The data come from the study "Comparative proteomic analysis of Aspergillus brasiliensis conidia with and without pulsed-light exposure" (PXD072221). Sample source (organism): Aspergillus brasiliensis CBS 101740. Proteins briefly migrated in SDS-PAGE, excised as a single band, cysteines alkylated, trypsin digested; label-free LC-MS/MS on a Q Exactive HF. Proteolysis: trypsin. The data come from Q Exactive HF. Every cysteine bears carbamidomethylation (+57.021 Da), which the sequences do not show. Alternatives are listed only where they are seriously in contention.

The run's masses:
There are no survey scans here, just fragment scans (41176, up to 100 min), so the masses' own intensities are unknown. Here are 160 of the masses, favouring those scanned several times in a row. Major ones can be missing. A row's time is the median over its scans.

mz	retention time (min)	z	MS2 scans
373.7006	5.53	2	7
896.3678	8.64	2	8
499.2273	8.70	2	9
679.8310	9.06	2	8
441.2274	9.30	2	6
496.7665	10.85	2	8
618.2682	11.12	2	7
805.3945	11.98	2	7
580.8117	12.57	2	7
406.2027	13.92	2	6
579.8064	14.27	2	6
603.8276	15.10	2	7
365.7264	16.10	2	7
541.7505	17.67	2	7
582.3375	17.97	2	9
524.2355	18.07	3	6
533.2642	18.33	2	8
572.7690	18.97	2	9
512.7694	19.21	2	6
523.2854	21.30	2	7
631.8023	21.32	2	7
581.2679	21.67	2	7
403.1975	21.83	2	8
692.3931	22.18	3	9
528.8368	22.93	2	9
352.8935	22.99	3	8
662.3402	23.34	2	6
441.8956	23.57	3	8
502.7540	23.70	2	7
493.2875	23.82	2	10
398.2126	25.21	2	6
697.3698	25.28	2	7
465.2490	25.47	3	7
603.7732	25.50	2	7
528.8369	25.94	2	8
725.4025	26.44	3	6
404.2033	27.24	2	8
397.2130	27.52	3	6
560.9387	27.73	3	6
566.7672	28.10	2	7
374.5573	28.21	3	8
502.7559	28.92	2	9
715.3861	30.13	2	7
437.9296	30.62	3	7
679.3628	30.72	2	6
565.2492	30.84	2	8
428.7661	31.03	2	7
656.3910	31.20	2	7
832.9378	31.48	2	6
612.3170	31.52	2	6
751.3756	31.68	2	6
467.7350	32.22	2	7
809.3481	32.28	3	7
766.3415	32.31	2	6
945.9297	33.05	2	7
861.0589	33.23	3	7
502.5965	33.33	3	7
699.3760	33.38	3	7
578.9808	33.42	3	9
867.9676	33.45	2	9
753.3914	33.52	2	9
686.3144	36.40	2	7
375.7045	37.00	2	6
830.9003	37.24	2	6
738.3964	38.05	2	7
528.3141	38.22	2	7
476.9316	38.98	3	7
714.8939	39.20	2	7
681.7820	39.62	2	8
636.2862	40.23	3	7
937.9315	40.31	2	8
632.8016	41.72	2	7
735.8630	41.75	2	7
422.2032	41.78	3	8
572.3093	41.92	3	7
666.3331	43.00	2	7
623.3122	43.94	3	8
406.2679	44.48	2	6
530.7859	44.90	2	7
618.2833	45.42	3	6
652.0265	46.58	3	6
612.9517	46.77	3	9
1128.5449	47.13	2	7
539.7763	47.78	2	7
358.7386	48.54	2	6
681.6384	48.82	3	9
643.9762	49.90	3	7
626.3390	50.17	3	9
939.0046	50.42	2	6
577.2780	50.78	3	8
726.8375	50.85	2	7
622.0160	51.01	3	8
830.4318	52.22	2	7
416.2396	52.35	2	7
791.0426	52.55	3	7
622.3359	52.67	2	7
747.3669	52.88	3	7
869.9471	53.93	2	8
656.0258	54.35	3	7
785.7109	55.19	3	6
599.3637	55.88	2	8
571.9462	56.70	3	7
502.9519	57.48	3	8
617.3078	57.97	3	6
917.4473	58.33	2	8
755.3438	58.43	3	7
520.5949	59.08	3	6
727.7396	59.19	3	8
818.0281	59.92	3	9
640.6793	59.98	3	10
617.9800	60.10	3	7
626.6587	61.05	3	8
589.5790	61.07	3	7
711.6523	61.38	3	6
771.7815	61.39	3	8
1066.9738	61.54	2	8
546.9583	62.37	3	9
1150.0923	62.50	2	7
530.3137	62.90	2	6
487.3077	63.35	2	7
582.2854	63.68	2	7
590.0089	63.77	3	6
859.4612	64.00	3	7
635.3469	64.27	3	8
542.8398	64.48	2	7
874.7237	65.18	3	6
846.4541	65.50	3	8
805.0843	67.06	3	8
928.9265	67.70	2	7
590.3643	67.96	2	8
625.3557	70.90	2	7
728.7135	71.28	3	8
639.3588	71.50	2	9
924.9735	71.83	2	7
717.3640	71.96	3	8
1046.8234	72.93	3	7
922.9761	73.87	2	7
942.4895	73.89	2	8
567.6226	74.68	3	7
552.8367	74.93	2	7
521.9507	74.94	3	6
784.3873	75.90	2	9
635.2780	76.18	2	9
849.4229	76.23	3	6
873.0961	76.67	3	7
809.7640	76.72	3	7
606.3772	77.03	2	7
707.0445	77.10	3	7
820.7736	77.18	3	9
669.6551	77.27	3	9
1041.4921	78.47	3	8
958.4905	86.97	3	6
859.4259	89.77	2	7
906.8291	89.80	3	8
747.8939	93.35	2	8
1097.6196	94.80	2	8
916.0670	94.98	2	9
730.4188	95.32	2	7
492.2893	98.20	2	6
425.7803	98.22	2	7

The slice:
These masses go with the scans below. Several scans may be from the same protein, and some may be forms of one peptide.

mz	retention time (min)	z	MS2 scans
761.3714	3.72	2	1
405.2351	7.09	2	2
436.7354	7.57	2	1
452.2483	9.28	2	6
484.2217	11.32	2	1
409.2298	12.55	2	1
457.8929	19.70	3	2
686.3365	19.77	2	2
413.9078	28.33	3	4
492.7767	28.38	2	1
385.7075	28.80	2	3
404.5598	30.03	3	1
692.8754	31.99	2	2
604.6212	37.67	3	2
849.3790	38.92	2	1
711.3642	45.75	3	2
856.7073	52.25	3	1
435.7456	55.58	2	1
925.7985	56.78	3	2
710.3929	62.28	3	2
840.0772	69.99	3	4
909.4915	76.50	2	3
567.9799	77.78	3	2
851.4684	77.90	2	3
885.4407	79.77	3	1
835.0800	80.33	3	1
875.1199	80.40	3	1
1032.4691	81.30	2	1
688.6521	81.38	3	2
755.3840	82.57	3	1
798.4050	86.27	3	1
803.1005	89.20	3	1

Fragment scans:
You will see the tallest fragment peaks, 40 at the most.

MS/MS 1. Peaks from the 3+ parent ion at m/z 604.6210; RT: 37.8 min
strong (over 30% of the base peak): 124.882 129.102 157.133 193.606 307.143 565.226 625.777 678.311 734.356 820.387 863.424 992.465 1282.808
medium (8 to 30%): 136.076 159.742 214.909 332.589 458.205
Candidate: LTRFESEEAALEECK (prob. 90%)
Fragment ions: 129.102 [y1-H2O], 307.143 [y2], 565.226 [y4], 678.311 [y5], 820.387 [y7], 863.424 [b7], 992.465 [b8]

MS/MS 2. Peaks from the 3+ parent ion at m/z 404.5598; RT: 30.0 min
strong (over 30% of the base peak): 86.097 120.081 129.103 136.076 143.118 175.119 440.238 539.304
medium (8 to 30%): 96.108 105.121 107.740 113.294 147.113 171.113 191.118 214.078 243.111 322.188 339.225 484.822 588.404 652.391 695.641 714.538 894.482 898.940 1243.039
Candidate: VAFGNAIVAGHR (prob. 99%)
Fragment ions: 86.097 [L/I immonium], 120.081 [F immonium], 143.118 [a2], 171.113 [b2], 175.119 [y1], 243.111 [internal-GNA], 440.238 [y4], 539.304 [y5], 652.391 [y6], 894.482 [y9]

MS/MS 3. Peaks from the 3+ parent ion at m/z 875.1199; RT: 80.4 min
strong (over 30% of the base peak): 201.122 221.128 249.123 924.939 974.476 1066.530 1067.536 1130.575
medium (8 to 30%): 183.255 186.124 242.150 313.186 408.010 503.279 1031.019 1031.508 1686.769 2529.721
Candidate: TFIQAIVYNYATLREYGDEGAVK as its M+2 isotope (prob. 90%)
Fragment ions: 221.128 [a2], 242.150 [internal-IQ], 249.123 [b2], 313.186 [internal-IQA], 503.279 [y5], 924.939 [y16++], 974.476 [y17++], 1031.019 [y18++], 1066.530 [y19++], 1130.575 [y20++]

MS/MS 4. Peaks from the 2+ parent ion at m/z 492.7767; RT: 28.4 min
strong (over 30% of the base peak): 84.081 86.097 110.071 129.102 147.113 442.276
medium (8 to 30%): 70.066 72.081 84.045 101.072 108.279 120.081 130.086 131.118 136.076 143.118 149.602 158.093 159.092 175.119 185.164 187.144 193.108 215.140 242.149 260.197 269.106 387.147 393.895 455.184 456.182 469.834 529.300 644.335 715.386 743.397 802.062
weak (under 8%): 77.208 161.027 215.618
Candidate: IQVSDPVAR (prob. 95%)
Fragment ions: 70.066 [P immonium], 72.081 [V immonium], 84.045 [Q-NH3 immonium], 86.097 [L/I immonium], 101.072 [Q immonium], 158.093 [y1-NH3], 175.119 [y1], 242.149 [b2], 442.276 [y4], 644.335 [y6], 743.397 [y7]

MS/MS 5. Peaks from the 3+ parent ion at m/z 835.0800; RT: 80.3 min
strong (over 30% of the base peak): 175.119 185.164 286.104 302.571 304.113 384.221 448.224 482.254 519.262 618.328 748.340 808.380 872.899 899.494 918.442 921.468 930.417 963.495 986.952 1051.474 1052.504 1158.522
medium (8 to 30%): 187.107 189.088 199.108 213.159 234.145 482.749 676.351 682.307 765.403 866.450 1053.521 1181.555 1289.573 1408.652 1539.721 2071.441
Candidate: VLDEVHDLMETSGLPTFVAPM[+15.9949]GK as its M+1 isotope (prob. 98%)
Fragment ions: 185.164 [a2], 187.107 [y2-NH3], 189.088 [internal-TS], 199.108 [internal-PT], 213.159 [b2], 384.221 [y4-CH4SO], 448.224 [y4], 482.254 [y9++], 519.262 [y5], 618.328 [y6], 765.403 [y7], 808.380 [b7], 866.450 [y8], 899.494 [y9-CH4SO], 921.468 [b8], 963.495 [y9], 1052.504 [b9], 1181.555 [b10], 1408.652 [b13-H2O], 1539.721 [b14]

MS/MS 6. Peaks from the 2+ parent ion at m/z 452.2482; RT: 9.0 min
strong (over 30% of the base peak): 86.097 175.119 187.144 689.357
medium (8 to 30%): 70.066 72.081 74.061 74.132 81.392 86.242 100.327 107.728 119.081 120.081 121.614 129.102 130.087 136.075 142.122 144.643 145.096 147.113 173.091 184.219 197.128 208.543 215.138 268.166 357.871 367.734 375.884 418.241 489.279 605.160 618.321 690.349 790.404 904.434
Candidate: ITAEAAATR (prob. 99%)
Fragment ions: 74.061 [T immonium], 86.097 [L/I immonium], 145.096 [internal-TA-CO], 173.091 [internal-TA], 175.119 [y1], 187.144 [a2], 197.128 [b2-H2O], 215.138 [b2], 268.166 [b3-H2O], 418.241 [y4], 489.279 [y5], 618.321 [y6], 689.357 [y7], 790.404 [y8]

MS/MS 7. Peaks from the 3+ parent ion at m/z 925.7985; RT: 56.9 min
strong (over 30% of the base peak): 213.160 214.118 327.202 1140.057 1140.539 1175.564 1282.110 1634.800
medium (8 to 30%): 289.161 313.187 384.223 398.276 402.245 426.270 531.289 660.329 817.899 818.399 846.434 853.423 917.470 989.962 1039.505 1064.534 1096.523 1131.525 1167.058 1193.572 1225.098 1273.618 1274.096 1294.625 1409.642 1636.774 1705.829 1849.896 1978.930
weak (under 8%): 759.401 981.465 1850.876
Candidate: IVNVASNVEGSAPKDTEFASVEELNR (prob. 99%)
Fragment ions: 213.160 [b2], 214.118 [internal-VN], 289.161 [y2], 313.187 [internal-VNV], 327.202 [b3], 384.223 [internal-VNVA], 398.276 [a4], 402.245 [y3], 426.270 [b4], 531.289 [y4], 660.329 [y5], 759.401 [y6], 817.899 [y14++], 818.399 [y14++ 13C], 846.434 [y7], 853.423 [y15++], 917.470 [y8], 981.465 [y18-NH3++], 989.962 [y18++], 1039.505 [y19++], 1064.534 [y9], 1096.523 [y20++], 1131.525 [y21-NH3++], 1140.057 [y21++], 1167.058 [y22-NH3++], 1175.564 [y22++], 1193.572 [y10], 1225.098 [y23++], 1273.618 [y24-NH3++], 1282.110 [y24++], 1294.625 [y11], 1409.642 [y12], 1634.800 [y14], 1705.829 [y15], 1849.896 [y17], 1978.930 [y18]

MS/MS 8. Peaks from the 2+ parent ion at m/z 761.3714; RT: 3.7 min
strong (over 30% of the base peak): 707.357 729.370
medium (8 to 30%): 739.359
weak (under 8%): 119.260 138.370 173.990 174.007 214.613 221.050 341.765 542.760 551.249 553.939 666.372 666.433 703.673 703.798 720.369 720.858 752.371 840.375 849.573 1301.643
Candidate: no confident match

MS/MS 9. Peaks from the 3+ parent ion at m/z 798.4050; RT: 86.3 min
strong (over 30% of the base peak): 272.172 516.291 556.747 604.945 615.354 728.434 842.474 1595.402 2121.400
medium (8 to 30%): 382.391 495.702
Candidate: FDGALNVDLTEFQTNLVPFPR (prob. 90%)
Fragment ions: 272.172 [y2], 516.291 [y4], 615.354 [y5], 728.434 [y6], 842.474 [y7]

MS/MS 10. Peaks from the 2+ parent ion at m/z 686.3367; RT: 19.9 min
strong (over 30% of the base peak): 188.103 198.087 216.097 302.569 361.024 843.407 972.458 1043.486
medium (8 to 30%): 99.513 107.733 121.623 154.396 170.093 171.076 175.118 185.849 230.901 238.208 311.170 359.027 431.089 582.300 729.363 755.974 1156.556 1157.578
Candidate: NTIAENFGGPSHK (prob. 99%)
Fragment ions: 188.103 [a2], 198.087 [b2-H2O], 216.097 [b2], 311.170 [b3-H2O], 582.300 [y6], 729.363 [y7], 843.407 [y8], 972.458 [y9], 1043.486 [y10], 1156.556 [y11]

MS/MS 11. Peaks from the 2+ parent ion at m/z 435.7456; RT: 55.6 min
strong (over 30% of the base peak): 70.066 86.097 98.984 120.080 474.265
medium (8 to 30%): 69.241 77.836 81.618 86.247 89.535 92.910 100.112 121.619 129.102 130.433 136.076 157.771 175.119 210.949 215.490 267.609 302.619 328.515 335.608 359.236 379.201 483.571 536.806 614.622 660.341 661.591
Candidate: LPWDLAR (prob. 90%)
Fragment ions: 70.066 [P immonium], 86.097 [L/I immonium], 175.119 [y1], 359.236 [y3], 379.201 [y6++], 474.265 [y4], 660.341 [y5]

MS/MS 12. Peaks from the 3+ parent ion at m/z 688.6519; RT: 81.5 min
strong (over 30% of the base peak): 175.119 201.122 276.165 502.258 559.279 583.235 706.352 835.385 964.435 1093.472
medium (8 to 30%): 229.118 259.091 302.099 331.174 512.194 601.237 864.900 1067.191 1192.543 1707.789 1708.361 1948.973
Candidate: EVADDAISAVEEEFGPETR (prob. 99%)
Fragment ions: 175.119 [y1], 201.122 [a2], 229.118 [b2], 259.091 [internal-EE], 276.165 [y2], 302.099 [internal-ADD], 502.258 [y4], 512.194 [b5-H2O], 559.279 [y5], 583.235 [b6-H2O], 601.237 [b6], 706.352 [y6], 835.385 [y7], 964.435 [y8], 1093.472 [y9], 1192.543 [y10]

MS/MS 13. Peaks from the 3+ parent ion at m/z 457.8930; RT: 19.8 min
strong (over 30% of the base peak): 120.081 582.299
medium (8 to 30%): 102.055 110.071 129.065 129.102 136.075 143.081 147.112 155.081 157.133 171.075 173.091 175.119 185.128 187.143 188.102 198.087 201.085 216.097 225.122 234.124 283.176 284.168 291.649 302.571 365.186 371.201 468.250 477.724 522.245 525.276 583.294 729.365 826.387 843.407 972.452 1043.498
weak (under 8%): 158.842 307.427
The same neutral mass as scan 10, at another charge and at about the same time. Shared peaks include scan 10's b2, y6, y7, y8, y9 and y10.
Candidate: NTIAENFGGPSHK (prob. 99%)
Fragment ions: 102.055 [E immonium], 110.071 [H immonium], 120.081 [F immonium], 129.102 [y1-H2O], 147.112 [y1], 155.081 [internal-GP], 157.133 [internal-IA-CO], 173.091 [internal-AE-CO], 185.128 [internal-IA], 188.102 [a2], 198.087 [b2-H2O], 201.085 [internal-AE], 216.097 [b2], 284.168 [y2], 291.649 [y6++], 365.186 [y7++], 371.201 [y3], 468.250 [y4], 477.724 [y9-H2O++], 522.245 [y10++], 525.276 [y5], 582.299 [y6], 729.365 [y7], 826.387 [y8-NH3], 843.407 [y8], 972.452 [y9], 1043.498 [y10]

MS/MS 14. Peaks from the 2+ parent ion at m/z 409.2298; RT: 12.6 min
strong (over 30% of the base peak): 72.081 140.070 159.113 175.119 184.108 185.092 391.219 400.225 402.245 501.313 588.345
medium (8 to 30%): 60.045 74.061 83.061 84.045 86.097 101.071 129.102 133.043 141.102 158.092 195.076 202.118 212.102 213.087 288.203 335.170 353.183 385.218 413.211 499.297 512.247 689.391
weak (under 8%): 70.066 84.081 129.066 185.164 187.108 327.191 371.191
Candidate: QTSVNLR (prob. 99%)
Fragment ions: 60.045 [S immonium], 72.081 [V immonium], 74.061 [T immonium], 84.045 [Q-NH3 immonium], 86.097 [L/I immonium], 101.071 [a1], 158.092 [y1-NH3], 159.113 [internal-SV-CO], 175.119 [y1], 187.108 [internal-SV], 202.118 [a2], 212.102 [b2-H2O], 213.087 [b2-NH3], 288.203 [y2], 385.218 [y3-NH3], 400.225 [precursor-H2O++], 402.245 [y3], 501.313 [y4], 512.247 [b5-H2O], 588.345 [y5], 689.391 [y6]

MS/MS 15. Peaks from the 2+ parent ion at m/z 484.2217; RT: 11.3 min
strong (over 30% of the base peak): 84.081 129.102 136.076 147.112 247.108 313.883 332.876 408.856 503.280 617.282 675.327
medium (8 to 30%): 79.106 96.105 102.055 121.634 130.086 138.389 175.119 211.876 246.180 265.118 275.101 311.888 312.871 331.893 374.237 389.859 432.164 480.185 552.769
Candidate: EYGDEGAVK (prob. 99%)
Fragment ions: 84.081 [K-NH3 immonium], 102.055 [a1], 129.102 [y1-H2O], 130.086 [y1-NH3], 136.076 [Y immonium], 147.112 [y1], 246.180 [y2], 265.118 [a2], 275.101 [b2-H2O], 374.237 [y4], 503.280 [y5], 675.327 [y7]

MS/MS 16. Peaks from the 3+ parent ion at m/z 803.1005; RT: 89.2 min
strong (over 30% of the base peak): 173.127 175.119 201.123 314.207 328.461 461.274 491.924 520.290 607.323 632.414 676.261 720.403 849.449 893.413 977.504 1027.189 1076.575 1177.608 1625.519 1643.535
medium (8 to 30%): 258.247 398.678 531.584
Candidate: TVLFVGDGSLQLTVQELSTMIR (prob. 99%)
Fragment ions: 173.127 [a2], 175.119 [y1], 201.123 [b2], 314.207 [b3], 461.274 [b4], 520.290 [y4], 607.323 [y5], 720.403 [y6], 849.449 [y7], 977.504 [y8], 1076.575 [y9]

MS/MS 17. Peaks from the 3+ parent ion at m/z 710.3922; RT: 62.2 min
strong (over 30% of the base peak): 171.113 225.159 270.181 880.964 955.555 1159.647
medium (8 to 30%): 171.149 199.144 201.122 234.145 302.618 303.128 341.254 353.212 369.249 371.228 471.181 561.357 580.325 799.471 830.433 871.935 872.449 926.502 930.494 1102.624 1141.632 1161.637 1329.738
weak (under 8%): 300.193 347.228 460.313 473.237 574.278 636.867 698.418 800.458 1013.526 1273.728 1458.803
Candidate: VAVVTGGSEGIGFGVTHTLLSK (prob. 99%)
Fragment ions: 171.113 [b2], 171.149 [internal-VV-CO], 199.144 [internal-VV], 201.122 [internal-VT], 234.145 [y2], 270.181 [b3], 300.193 [internal-VVT], 303.128 [internal-TGGS], 341.254 [a4], 347.228 [y3], 369.249 [b4], 371.228 [internal-AVVT], 460.313 [y4], 561.357 [y5], 580.325 [y11++], 636.867 [y12++], 698.418 [y6], 799.471 [y7], 830.433 [y17++], 872.449 [y18-NH3++], 880.964 [y18++], 930.494 [y19++], 955.555 [y9], 1102.624 [y10], 1141.632 [y11-H2O], 1159.647 [y11], 1329.738 [y13], 1458.803 [y14]

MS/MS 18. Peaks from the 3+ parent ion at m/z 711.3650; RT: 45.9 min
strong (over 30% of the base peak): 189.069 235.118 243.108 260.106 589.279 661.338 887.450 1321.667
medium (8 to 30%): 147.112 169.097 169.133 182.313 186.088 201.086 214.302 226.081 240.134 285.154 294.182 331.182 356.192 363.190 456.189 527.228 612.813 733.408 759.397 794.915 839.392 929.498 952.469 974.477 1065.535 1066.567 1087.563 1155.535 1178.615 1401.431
Candidate: MGAVNAAPVPHLSNALPESEK (prob. 99%)
Fragment ions: 147.112 [y1], 169.097 [internal-AP], 186.088 [internal-NA], 189.069 [b2], 235.118 [internal-PH], 240.134 [internal-AAP], 260.106 [b3], 285.154 [internal-AVN], 294.182 [internal-PVP], 356.192 [internal-AVNA], 363.190 [y3], 456.189 [b5-NH3], 527.228 [b6-NH3], 589.279 [y5], 612.813 [y11++], 661.338 [y12++], 759.397 [y14++], 794.915 [y15++], 887.450 [y8], 974.477 [y9], 1087.563 [y10], 1321.667 [y12]

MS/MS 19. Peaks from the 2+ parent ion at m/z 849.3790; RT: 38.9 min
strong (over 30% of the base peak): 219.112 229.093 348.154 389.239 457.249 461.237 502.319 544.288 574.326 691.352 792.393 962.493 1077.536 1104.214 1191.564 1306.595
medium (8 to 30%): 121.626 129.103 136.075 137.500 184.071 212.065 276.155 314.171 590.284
Candidate: NNYDNDAVTFSPQGR (prob. 99%)
Fragment ions: 136.075 [Y immonium], 212.065 [b2-NH3], 229.093 [b2], 457.249 [y4], 544.288 [y5], 691.352 [y6], 792.393 [y7], 962.493 [y9], 1077.536 [y10], 1191.564 [y11], 1306.595 [y12]

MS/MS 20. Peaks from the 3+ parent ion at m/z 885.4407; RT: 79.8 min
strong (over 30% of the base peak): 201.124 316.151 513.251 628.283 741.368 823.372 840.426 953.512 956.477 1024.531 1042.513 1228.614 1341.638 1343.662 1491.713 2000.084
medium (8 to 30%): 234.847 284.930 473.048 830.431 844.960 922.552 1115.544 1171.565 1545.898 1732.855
Candidate: IGTSSIYTVNQFDGFALVIDSHGGR (prob. 90%)
Fragment ions: 316.151 [internal-IDS], 513.251 [y5], 628.283 [y6], 741.368 [y7], 840.426 [y8], 953.512 [y9], 1343.662 [y13], 1732.855 [y16]

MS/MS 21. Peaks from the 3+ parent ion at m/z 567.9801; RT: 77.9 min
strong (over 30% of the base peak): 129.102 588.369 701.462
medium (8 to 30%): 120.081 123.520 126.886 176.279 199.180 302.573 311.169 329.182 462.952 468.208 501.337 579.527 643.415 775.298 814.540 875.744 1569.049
Candidate: EQVESSDLILSIGAIK (prob. 90%)
Fragment ions: 129.102 [y1-H2O], 329.182 [a3], 468.208 [b4-H2O], 501.337 [y5], 588.369 [y6], 701.462 [y7], 775.298 [b7], 814.540 [y8]

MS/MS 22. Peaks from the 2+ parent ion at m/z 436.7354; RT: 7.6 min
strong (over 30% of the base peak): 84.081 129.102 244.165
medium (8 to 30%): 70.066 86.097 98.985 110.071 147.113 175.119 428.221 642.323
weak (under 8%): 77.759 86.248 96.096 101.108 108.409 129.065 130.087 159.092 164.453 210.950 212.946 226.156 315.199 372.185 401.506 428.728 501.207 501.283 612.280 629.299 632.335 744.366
Candidate: KNEWAPK (prob. 99%)
Fragment ions: 70.066 [P immonium], 84.081 [K-NH3 immonium], 101.108 [a1], 129.102 [y1-H2O], 130.087 [y1-NH3], 147.113 [y1], 159.092 [W immonium], 226.156 [y2-H2O], 244.165 [y2], 315.199 [y3], 372.185 [b3], 428.221 [precursor-NH3++], 501.207 [internal-NEWA], 501.283 [y4], 612.280 [b5-NH3], 629.299 [b5], 744.366 [y6]

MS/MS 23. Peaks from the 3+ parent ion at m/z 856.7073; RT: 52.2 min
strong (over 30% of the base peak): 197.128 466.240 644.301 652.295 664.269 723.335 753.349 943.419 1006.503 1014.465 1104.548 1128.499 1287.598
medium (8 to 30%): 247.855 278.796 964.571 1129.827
Candidate: CGLHWVGNCNELNAGYAADGYAR (prob. 90%)
Fragment ions: 466.240 [y4], 652.295 [y6], 664.269 [b11++], 723.335 [y7], 753.349 [b6], 943.419 [y9], 1014.465 [y10], 1128.499 [y11]

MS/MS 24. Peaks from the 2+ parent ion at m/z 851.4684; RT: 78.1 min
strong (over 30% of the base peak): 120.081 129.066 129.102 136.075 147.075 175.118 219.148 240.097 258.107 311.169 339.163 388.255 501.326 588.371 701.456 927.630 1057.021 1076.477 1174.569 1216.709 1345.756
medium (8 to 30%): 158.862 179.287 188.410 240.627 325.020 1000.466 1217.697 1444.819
Candidate: EQVESSDLILSIGAIK (prob. 90%)
Fragment ions: 129.066 [internal-GA], 129.102 [y1-H2O], 240.097 [b2-H2O], 258.107 [b2], 339.163 [b3-H2O], 388.255 [y4], 588.371 [y6], 701.456 [y7], 927.630 [y9], 1216.709 [y12], 1345.756 [y13], 1444.819 [y14]

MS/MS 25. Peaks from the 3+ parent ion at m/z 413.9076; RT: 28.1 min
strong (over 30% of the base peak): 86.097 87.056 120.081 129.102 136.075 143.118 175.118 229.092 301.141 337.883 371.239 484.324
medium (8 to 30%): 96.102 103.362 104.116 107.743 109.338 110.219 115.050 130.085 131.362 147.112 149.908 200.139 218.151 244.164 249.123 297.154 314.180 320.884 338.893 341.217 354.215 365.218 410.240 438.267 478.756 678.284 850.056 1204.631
Candidate: unknown

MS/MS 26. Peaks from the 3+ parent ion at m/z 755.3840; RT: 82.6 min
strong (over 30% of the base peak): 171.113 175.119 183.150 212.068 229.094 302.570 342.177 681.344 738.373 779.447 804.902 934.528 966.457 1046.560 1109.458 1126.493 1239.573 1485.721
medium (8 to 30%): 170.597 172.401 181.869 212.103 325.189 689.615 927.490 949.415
Candidate: NNLNPIIFVICNNGYTIER (prob. 90%)
Fragment ions: 175.119 [y1], 212.068 [b2-NH3], 212.103 [internal-NP], 229.094 [b2], 325.189 [internal-LNP], 342.177 [b3], 681.344 [y5], 738.373 [y6], 779.447 [b7], 966.457 [y8], 1109.458 [y9-NH3], 1126.493 [y9], 1239.573 [y10], 1485.721 [y12]

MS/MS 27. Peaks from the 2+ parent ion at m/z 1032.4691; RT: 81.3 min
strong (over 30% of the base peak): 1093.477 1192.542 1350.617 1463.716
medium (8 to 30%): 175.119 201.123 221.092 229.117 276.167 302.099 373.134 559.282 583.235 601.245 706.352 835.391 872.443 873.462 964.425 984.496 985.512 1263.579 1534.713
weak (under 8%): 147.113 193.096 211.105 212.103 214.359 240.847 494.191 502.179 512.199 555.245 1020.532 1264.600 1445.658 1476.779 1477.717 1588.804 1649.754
Same neutral mass as scan 12, at another charge and at about the same time. Recurring here: scan 12's y1, y2, y5, y6, y7, y8, y9 and y10.
Candidate: EVADDAISAVEEEFGPETR (prob. 99%)
Fragment ions: 175.119 [y1], 201.123 [a2], 211.105 [b2-H2O], 229.117 [b2], 276.167 [y2], 302.099 [internal-ADD], 373.134 [internal-ADDA], 512.199 [b5-H2O], 559.282 [y5], 583.235 [b6-H2O], 601.245 [b6], 706.352 [y6], 835.391 [y7], 964.425 [y8], 1093.477 [y9], 1192.542 [y10], 1263.579 [y11], 1350.617 [y12], 1463.716 [y13], 1534.713 [y14], 1649.754 [y15]

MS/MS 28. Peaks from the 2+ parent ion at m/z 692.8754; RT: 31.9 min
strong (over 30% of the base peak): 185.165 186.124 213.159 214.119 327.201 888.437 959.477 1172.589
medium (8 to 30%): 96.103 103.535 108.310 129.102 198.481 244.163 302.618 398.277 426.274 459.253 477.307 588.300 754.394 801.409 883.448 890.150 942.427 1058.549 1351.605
Relative to scan 7, this peptide measures about 1390.64 Da lighter. Shared peaks include scan 7's b2, b3 and b4. Moved by the same mass: scan 7's y14 to 244.163 (y2 here), y17 to 459.253 (y5 here), y18 to 588.300 (y6 here).
Candidate: IVNVASNVEGSAPK (prob. 99%)
Fragment ions: 129.102 [y1-H2O], 185.165 [a2], 186.124 [internal-VN-CO], 213.159 [b2], 214.119 [internal-VN], 244.163 [y2], 327.201 [b3], 398.277 [a4], 426.274 [b4], 459.253 [y5], 588.300 [y6], 801.409 [y8], 888.437 [y9], 959.477 [y10], 1058.549 [y11], 1172.589 [y12]

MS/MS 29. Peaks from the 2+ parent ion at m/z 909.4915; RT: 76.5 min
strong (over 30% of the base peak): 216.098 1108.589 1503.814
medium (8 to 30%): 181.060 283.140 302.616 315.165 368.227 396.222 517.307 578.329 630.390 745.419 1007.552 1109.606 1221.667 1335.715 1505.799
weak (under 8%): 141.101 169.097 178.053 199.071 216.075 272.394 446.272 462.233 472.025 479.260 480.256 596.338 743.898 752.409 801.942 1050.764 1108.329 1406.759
Candidate: SQVPANLTVYDIAGLTR (prob. 99%)
Fragment ions: 141.101 [internal-PA-CO], 169.097 [internal-PA], 199.071 [b2-NH3], 216.098 [b2], 283.140 [internal-PAN], 315.165 [b3], 396.222 [internal-QVPA], 446.272 [y4], 517.307 [y5], 596.338 [internal-PANLTV], 630.390 [y6], 743.898 [y14-NH3++], 745.419 [y7], 752.409 [y14++], 801.942 [y15++], 1007.552 [y9], 1108.589 [y10], 1221.667 [y11], 1335.715 [y12], 1406.759 [y13], 1503.814 [y14]

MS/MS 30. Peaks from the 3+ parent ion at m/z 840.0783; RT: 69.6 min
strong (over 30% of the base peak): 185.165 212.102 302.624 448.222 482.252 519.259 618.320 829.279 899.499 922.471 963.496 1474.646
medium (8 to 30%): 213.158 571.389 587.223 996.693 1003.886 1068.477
Candidate: VLDEVHDLM[+15.9949]ETSGLPTFVAPM[+15.9949]GK (prob. 60%); else other (prob. 40%)
Fragment ions: 185.165 [a2], 213.158 [b2], 448.222 [y4], 482.252 [y9++], 519.259 [y5], 899.499 [y9-CH4SO], 963.496 [y9]

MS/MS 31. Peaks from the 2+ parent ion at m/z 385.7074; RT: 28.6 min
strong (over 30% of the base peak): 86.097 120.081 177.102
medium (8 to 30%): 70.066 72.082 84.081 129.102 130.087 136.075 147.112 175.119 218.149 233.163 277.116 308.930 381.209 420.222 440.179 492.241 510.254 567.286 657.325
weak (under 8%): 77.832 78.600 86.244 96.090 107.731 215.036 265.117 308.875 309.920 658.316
Candidate: no peptide assigned

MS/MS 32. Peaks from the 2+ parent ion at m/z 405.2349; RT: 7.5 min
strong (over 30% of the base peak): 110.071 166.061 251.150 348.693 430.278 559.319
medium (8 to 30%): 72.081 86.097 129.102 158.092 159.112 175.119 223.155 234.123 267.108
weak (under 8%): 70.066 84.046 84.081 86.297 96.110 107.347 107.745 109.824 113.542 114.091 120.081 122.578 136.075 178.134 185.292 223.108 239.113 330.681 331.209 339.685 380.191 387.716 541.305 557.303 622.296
Candidate: LHEVGVR (prob. 99%)
Fragment ions: 72.081 [V immonium], 86.097 [L/I immonium], 110.071 [H immonium], 158.092 [y1-NH3], 175.119 [y1], 223.155 [a2], 239.113 [internal-HE-CO], 251.150 [b2], 267.108 [internal-HE], 331.209 [y3], 339.685 [y6-H2O++], 348.693 [y6++], 380.191 [b3], 430.278 [y4], 541.305 [y5-H2O], 559.319 [y5]

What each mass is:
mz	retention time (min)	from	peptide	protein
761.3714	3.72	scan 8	unassigned	-
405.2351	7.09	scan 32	LHEVGVR	Pyruvate decarboxylase (A0A1L9UWP5)
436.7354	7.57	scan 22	KNEWAPK	Obg-like ATPase 1 (A0A1L9UQP3)
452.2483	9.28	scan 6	ITAEAAATR	Pyruvate decarboxylase (A0A1L9UWP5)
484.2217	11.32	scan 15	EYGDEGAVK	Obg-like ATPase 1 (A0A1L9UQP3)
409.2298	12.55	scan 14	QTSVNLR	MARVEL domain-containing protein (A0A1L9U8J0)
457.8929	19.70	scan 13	NTIAENFGGPSHK	Retinol dehydrogenase 12 (A0A1L9U648)
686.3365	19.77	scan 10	NTIAENFGGPSHK	Retinol dehydrogenase 12 (A0A1L9U648)
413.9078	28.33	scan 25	unassigned	-
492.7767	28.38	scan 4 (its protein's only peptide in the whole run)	IQVSDPVAR	DNA-directed RNA polymerases I, II, and III subunit RPABC1 (A0A1L9URY1) (rests on one peptide)
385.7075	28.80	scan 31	unassigned	-
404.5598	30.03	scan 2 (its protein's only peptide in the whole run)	VAFGNAIVAGHR	Cytidine deaminase (A0A1L9U2S1) (rests on one peptide)
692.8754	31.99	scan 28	IVNVASNVEGSAPK	Retinol dehydrogenase 12 (A0A1L9U648)
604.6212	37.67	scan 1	LTRFESEEAALEECK	Obg-like ATPase 1 (A0A1L9UQP3)
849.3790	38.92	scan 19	NNYDNDAVTFSPQGR	Proteasome subunit alpha type (A0A1L9UC06)
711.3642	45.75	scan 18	MGAVNAAPVPHLSNALPESEK	Pyruvate decarboxylase (A0A1L9UWP5)
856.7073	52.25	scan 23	CGLHWVGNCNELNAGYAADGYAR	Pyruvate decarboxylase (A0A1L9UWP5)
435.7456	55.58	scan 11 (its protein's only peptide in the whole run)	LPWDLAR	UBX domain-containing protein (A0A1L9U4W0) (rests on one peptide)
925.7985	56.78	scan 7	IVNVASNVEGSAPKDTEFASVEELNR	Retinol dehydrogenase 12 (A0A1L9U648)
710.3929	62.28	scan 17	VAVVTGGSEGIGFGVTHTLLSK	Retinol dehydrogenase 12 (A0A1L9U648)
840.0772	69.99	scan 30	VLDEVHDLM[+15.9949]ETSGLPTFVAPM[+15.9949]GK (uncertain)	Pyruvate decarboxylase (A0A1L9UWP5), if the peptide is right
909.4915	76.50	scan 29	SQVPANLTVYDIAGLTR	Obg-like ATPase 1 (A0A1L9UQP3)
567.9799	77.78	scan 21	EQVESSDLILSIGAIK	Pyruvate decarboxylase (A0A1L9UWP5)
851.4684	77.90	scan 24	EQVESSDLILSIGAIK	Pyruvate decarboxylase (A0A1L9UWP5)
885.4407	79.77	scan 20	IGTSSIYTVNQFDGFALVIDSHGGR	L-type lectin-like domain-containing protein (A0A1L9U6E5)
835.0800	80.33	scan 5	VLDEVHDLMETSGLPTFVAPM[+15.9949]GK as its M+1 isotope	Pyruvate decarboxylase (A0A1L9UWP5)
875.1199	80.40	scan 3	TFIQAIVYNYATLREYGDEGAVK as its M+2 isotope	Obg-like ATPase 1 (A0A1L9UQP3)
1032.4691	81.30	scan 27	EVADDAISAVEEEFGPETR	Retinol dehydrogenase 12 (A0A1L9U648)
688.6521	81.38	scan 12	EVADDAISAVEEEFGPETR	Retinol dehydrogenase 12 (A0A1L9U648)
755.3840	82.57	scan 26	NNLNPIIFVICNNGYTIER	Pyruvate decarboxylase (A0A1L9UWP5)
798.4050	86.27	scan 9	FDGALNVDLTEFQTNLVPFPR	Tubulin alpha chain (A0A1L9UBJ2)
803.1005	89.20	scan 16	TVLFVGDGSLQLTVQELSTMIR	Pyruvate decarboxylase (A0A1L9UWP5)

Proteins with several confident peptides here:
- Scans 1, 3, 15, 22 and 29: 5 peptides of Obg-like ATPase 1 (ASPBRDRAFT_122179, A0A1L9UQP3). These scans cover residues 81-97, 204-210, 272-286 and 343-365 of its 579 residues.
- Scans 5, 6, 16, 18, 21, 23, 24, 26 and 32: 8 peptides of Pyruvate decarboxylase (ASPBRDRAFT_116396, A0A1L9UWP5). These scans cover residues 24-30, 50-72, 236-258, 283-298, 346-366, 445-485 and 559-567 of its 569 residues. Scan 30 may belong here too.
- Scans 7, 10, 12, 13, 17, 27 and 28: 5 peptides of Retinol dehydrogenase 12 (ASPBRDRAFT_162852, A0A1L9U648). These scans cover residues 6-18, 36-57, 70-88 and 174-199 of its 342 residues.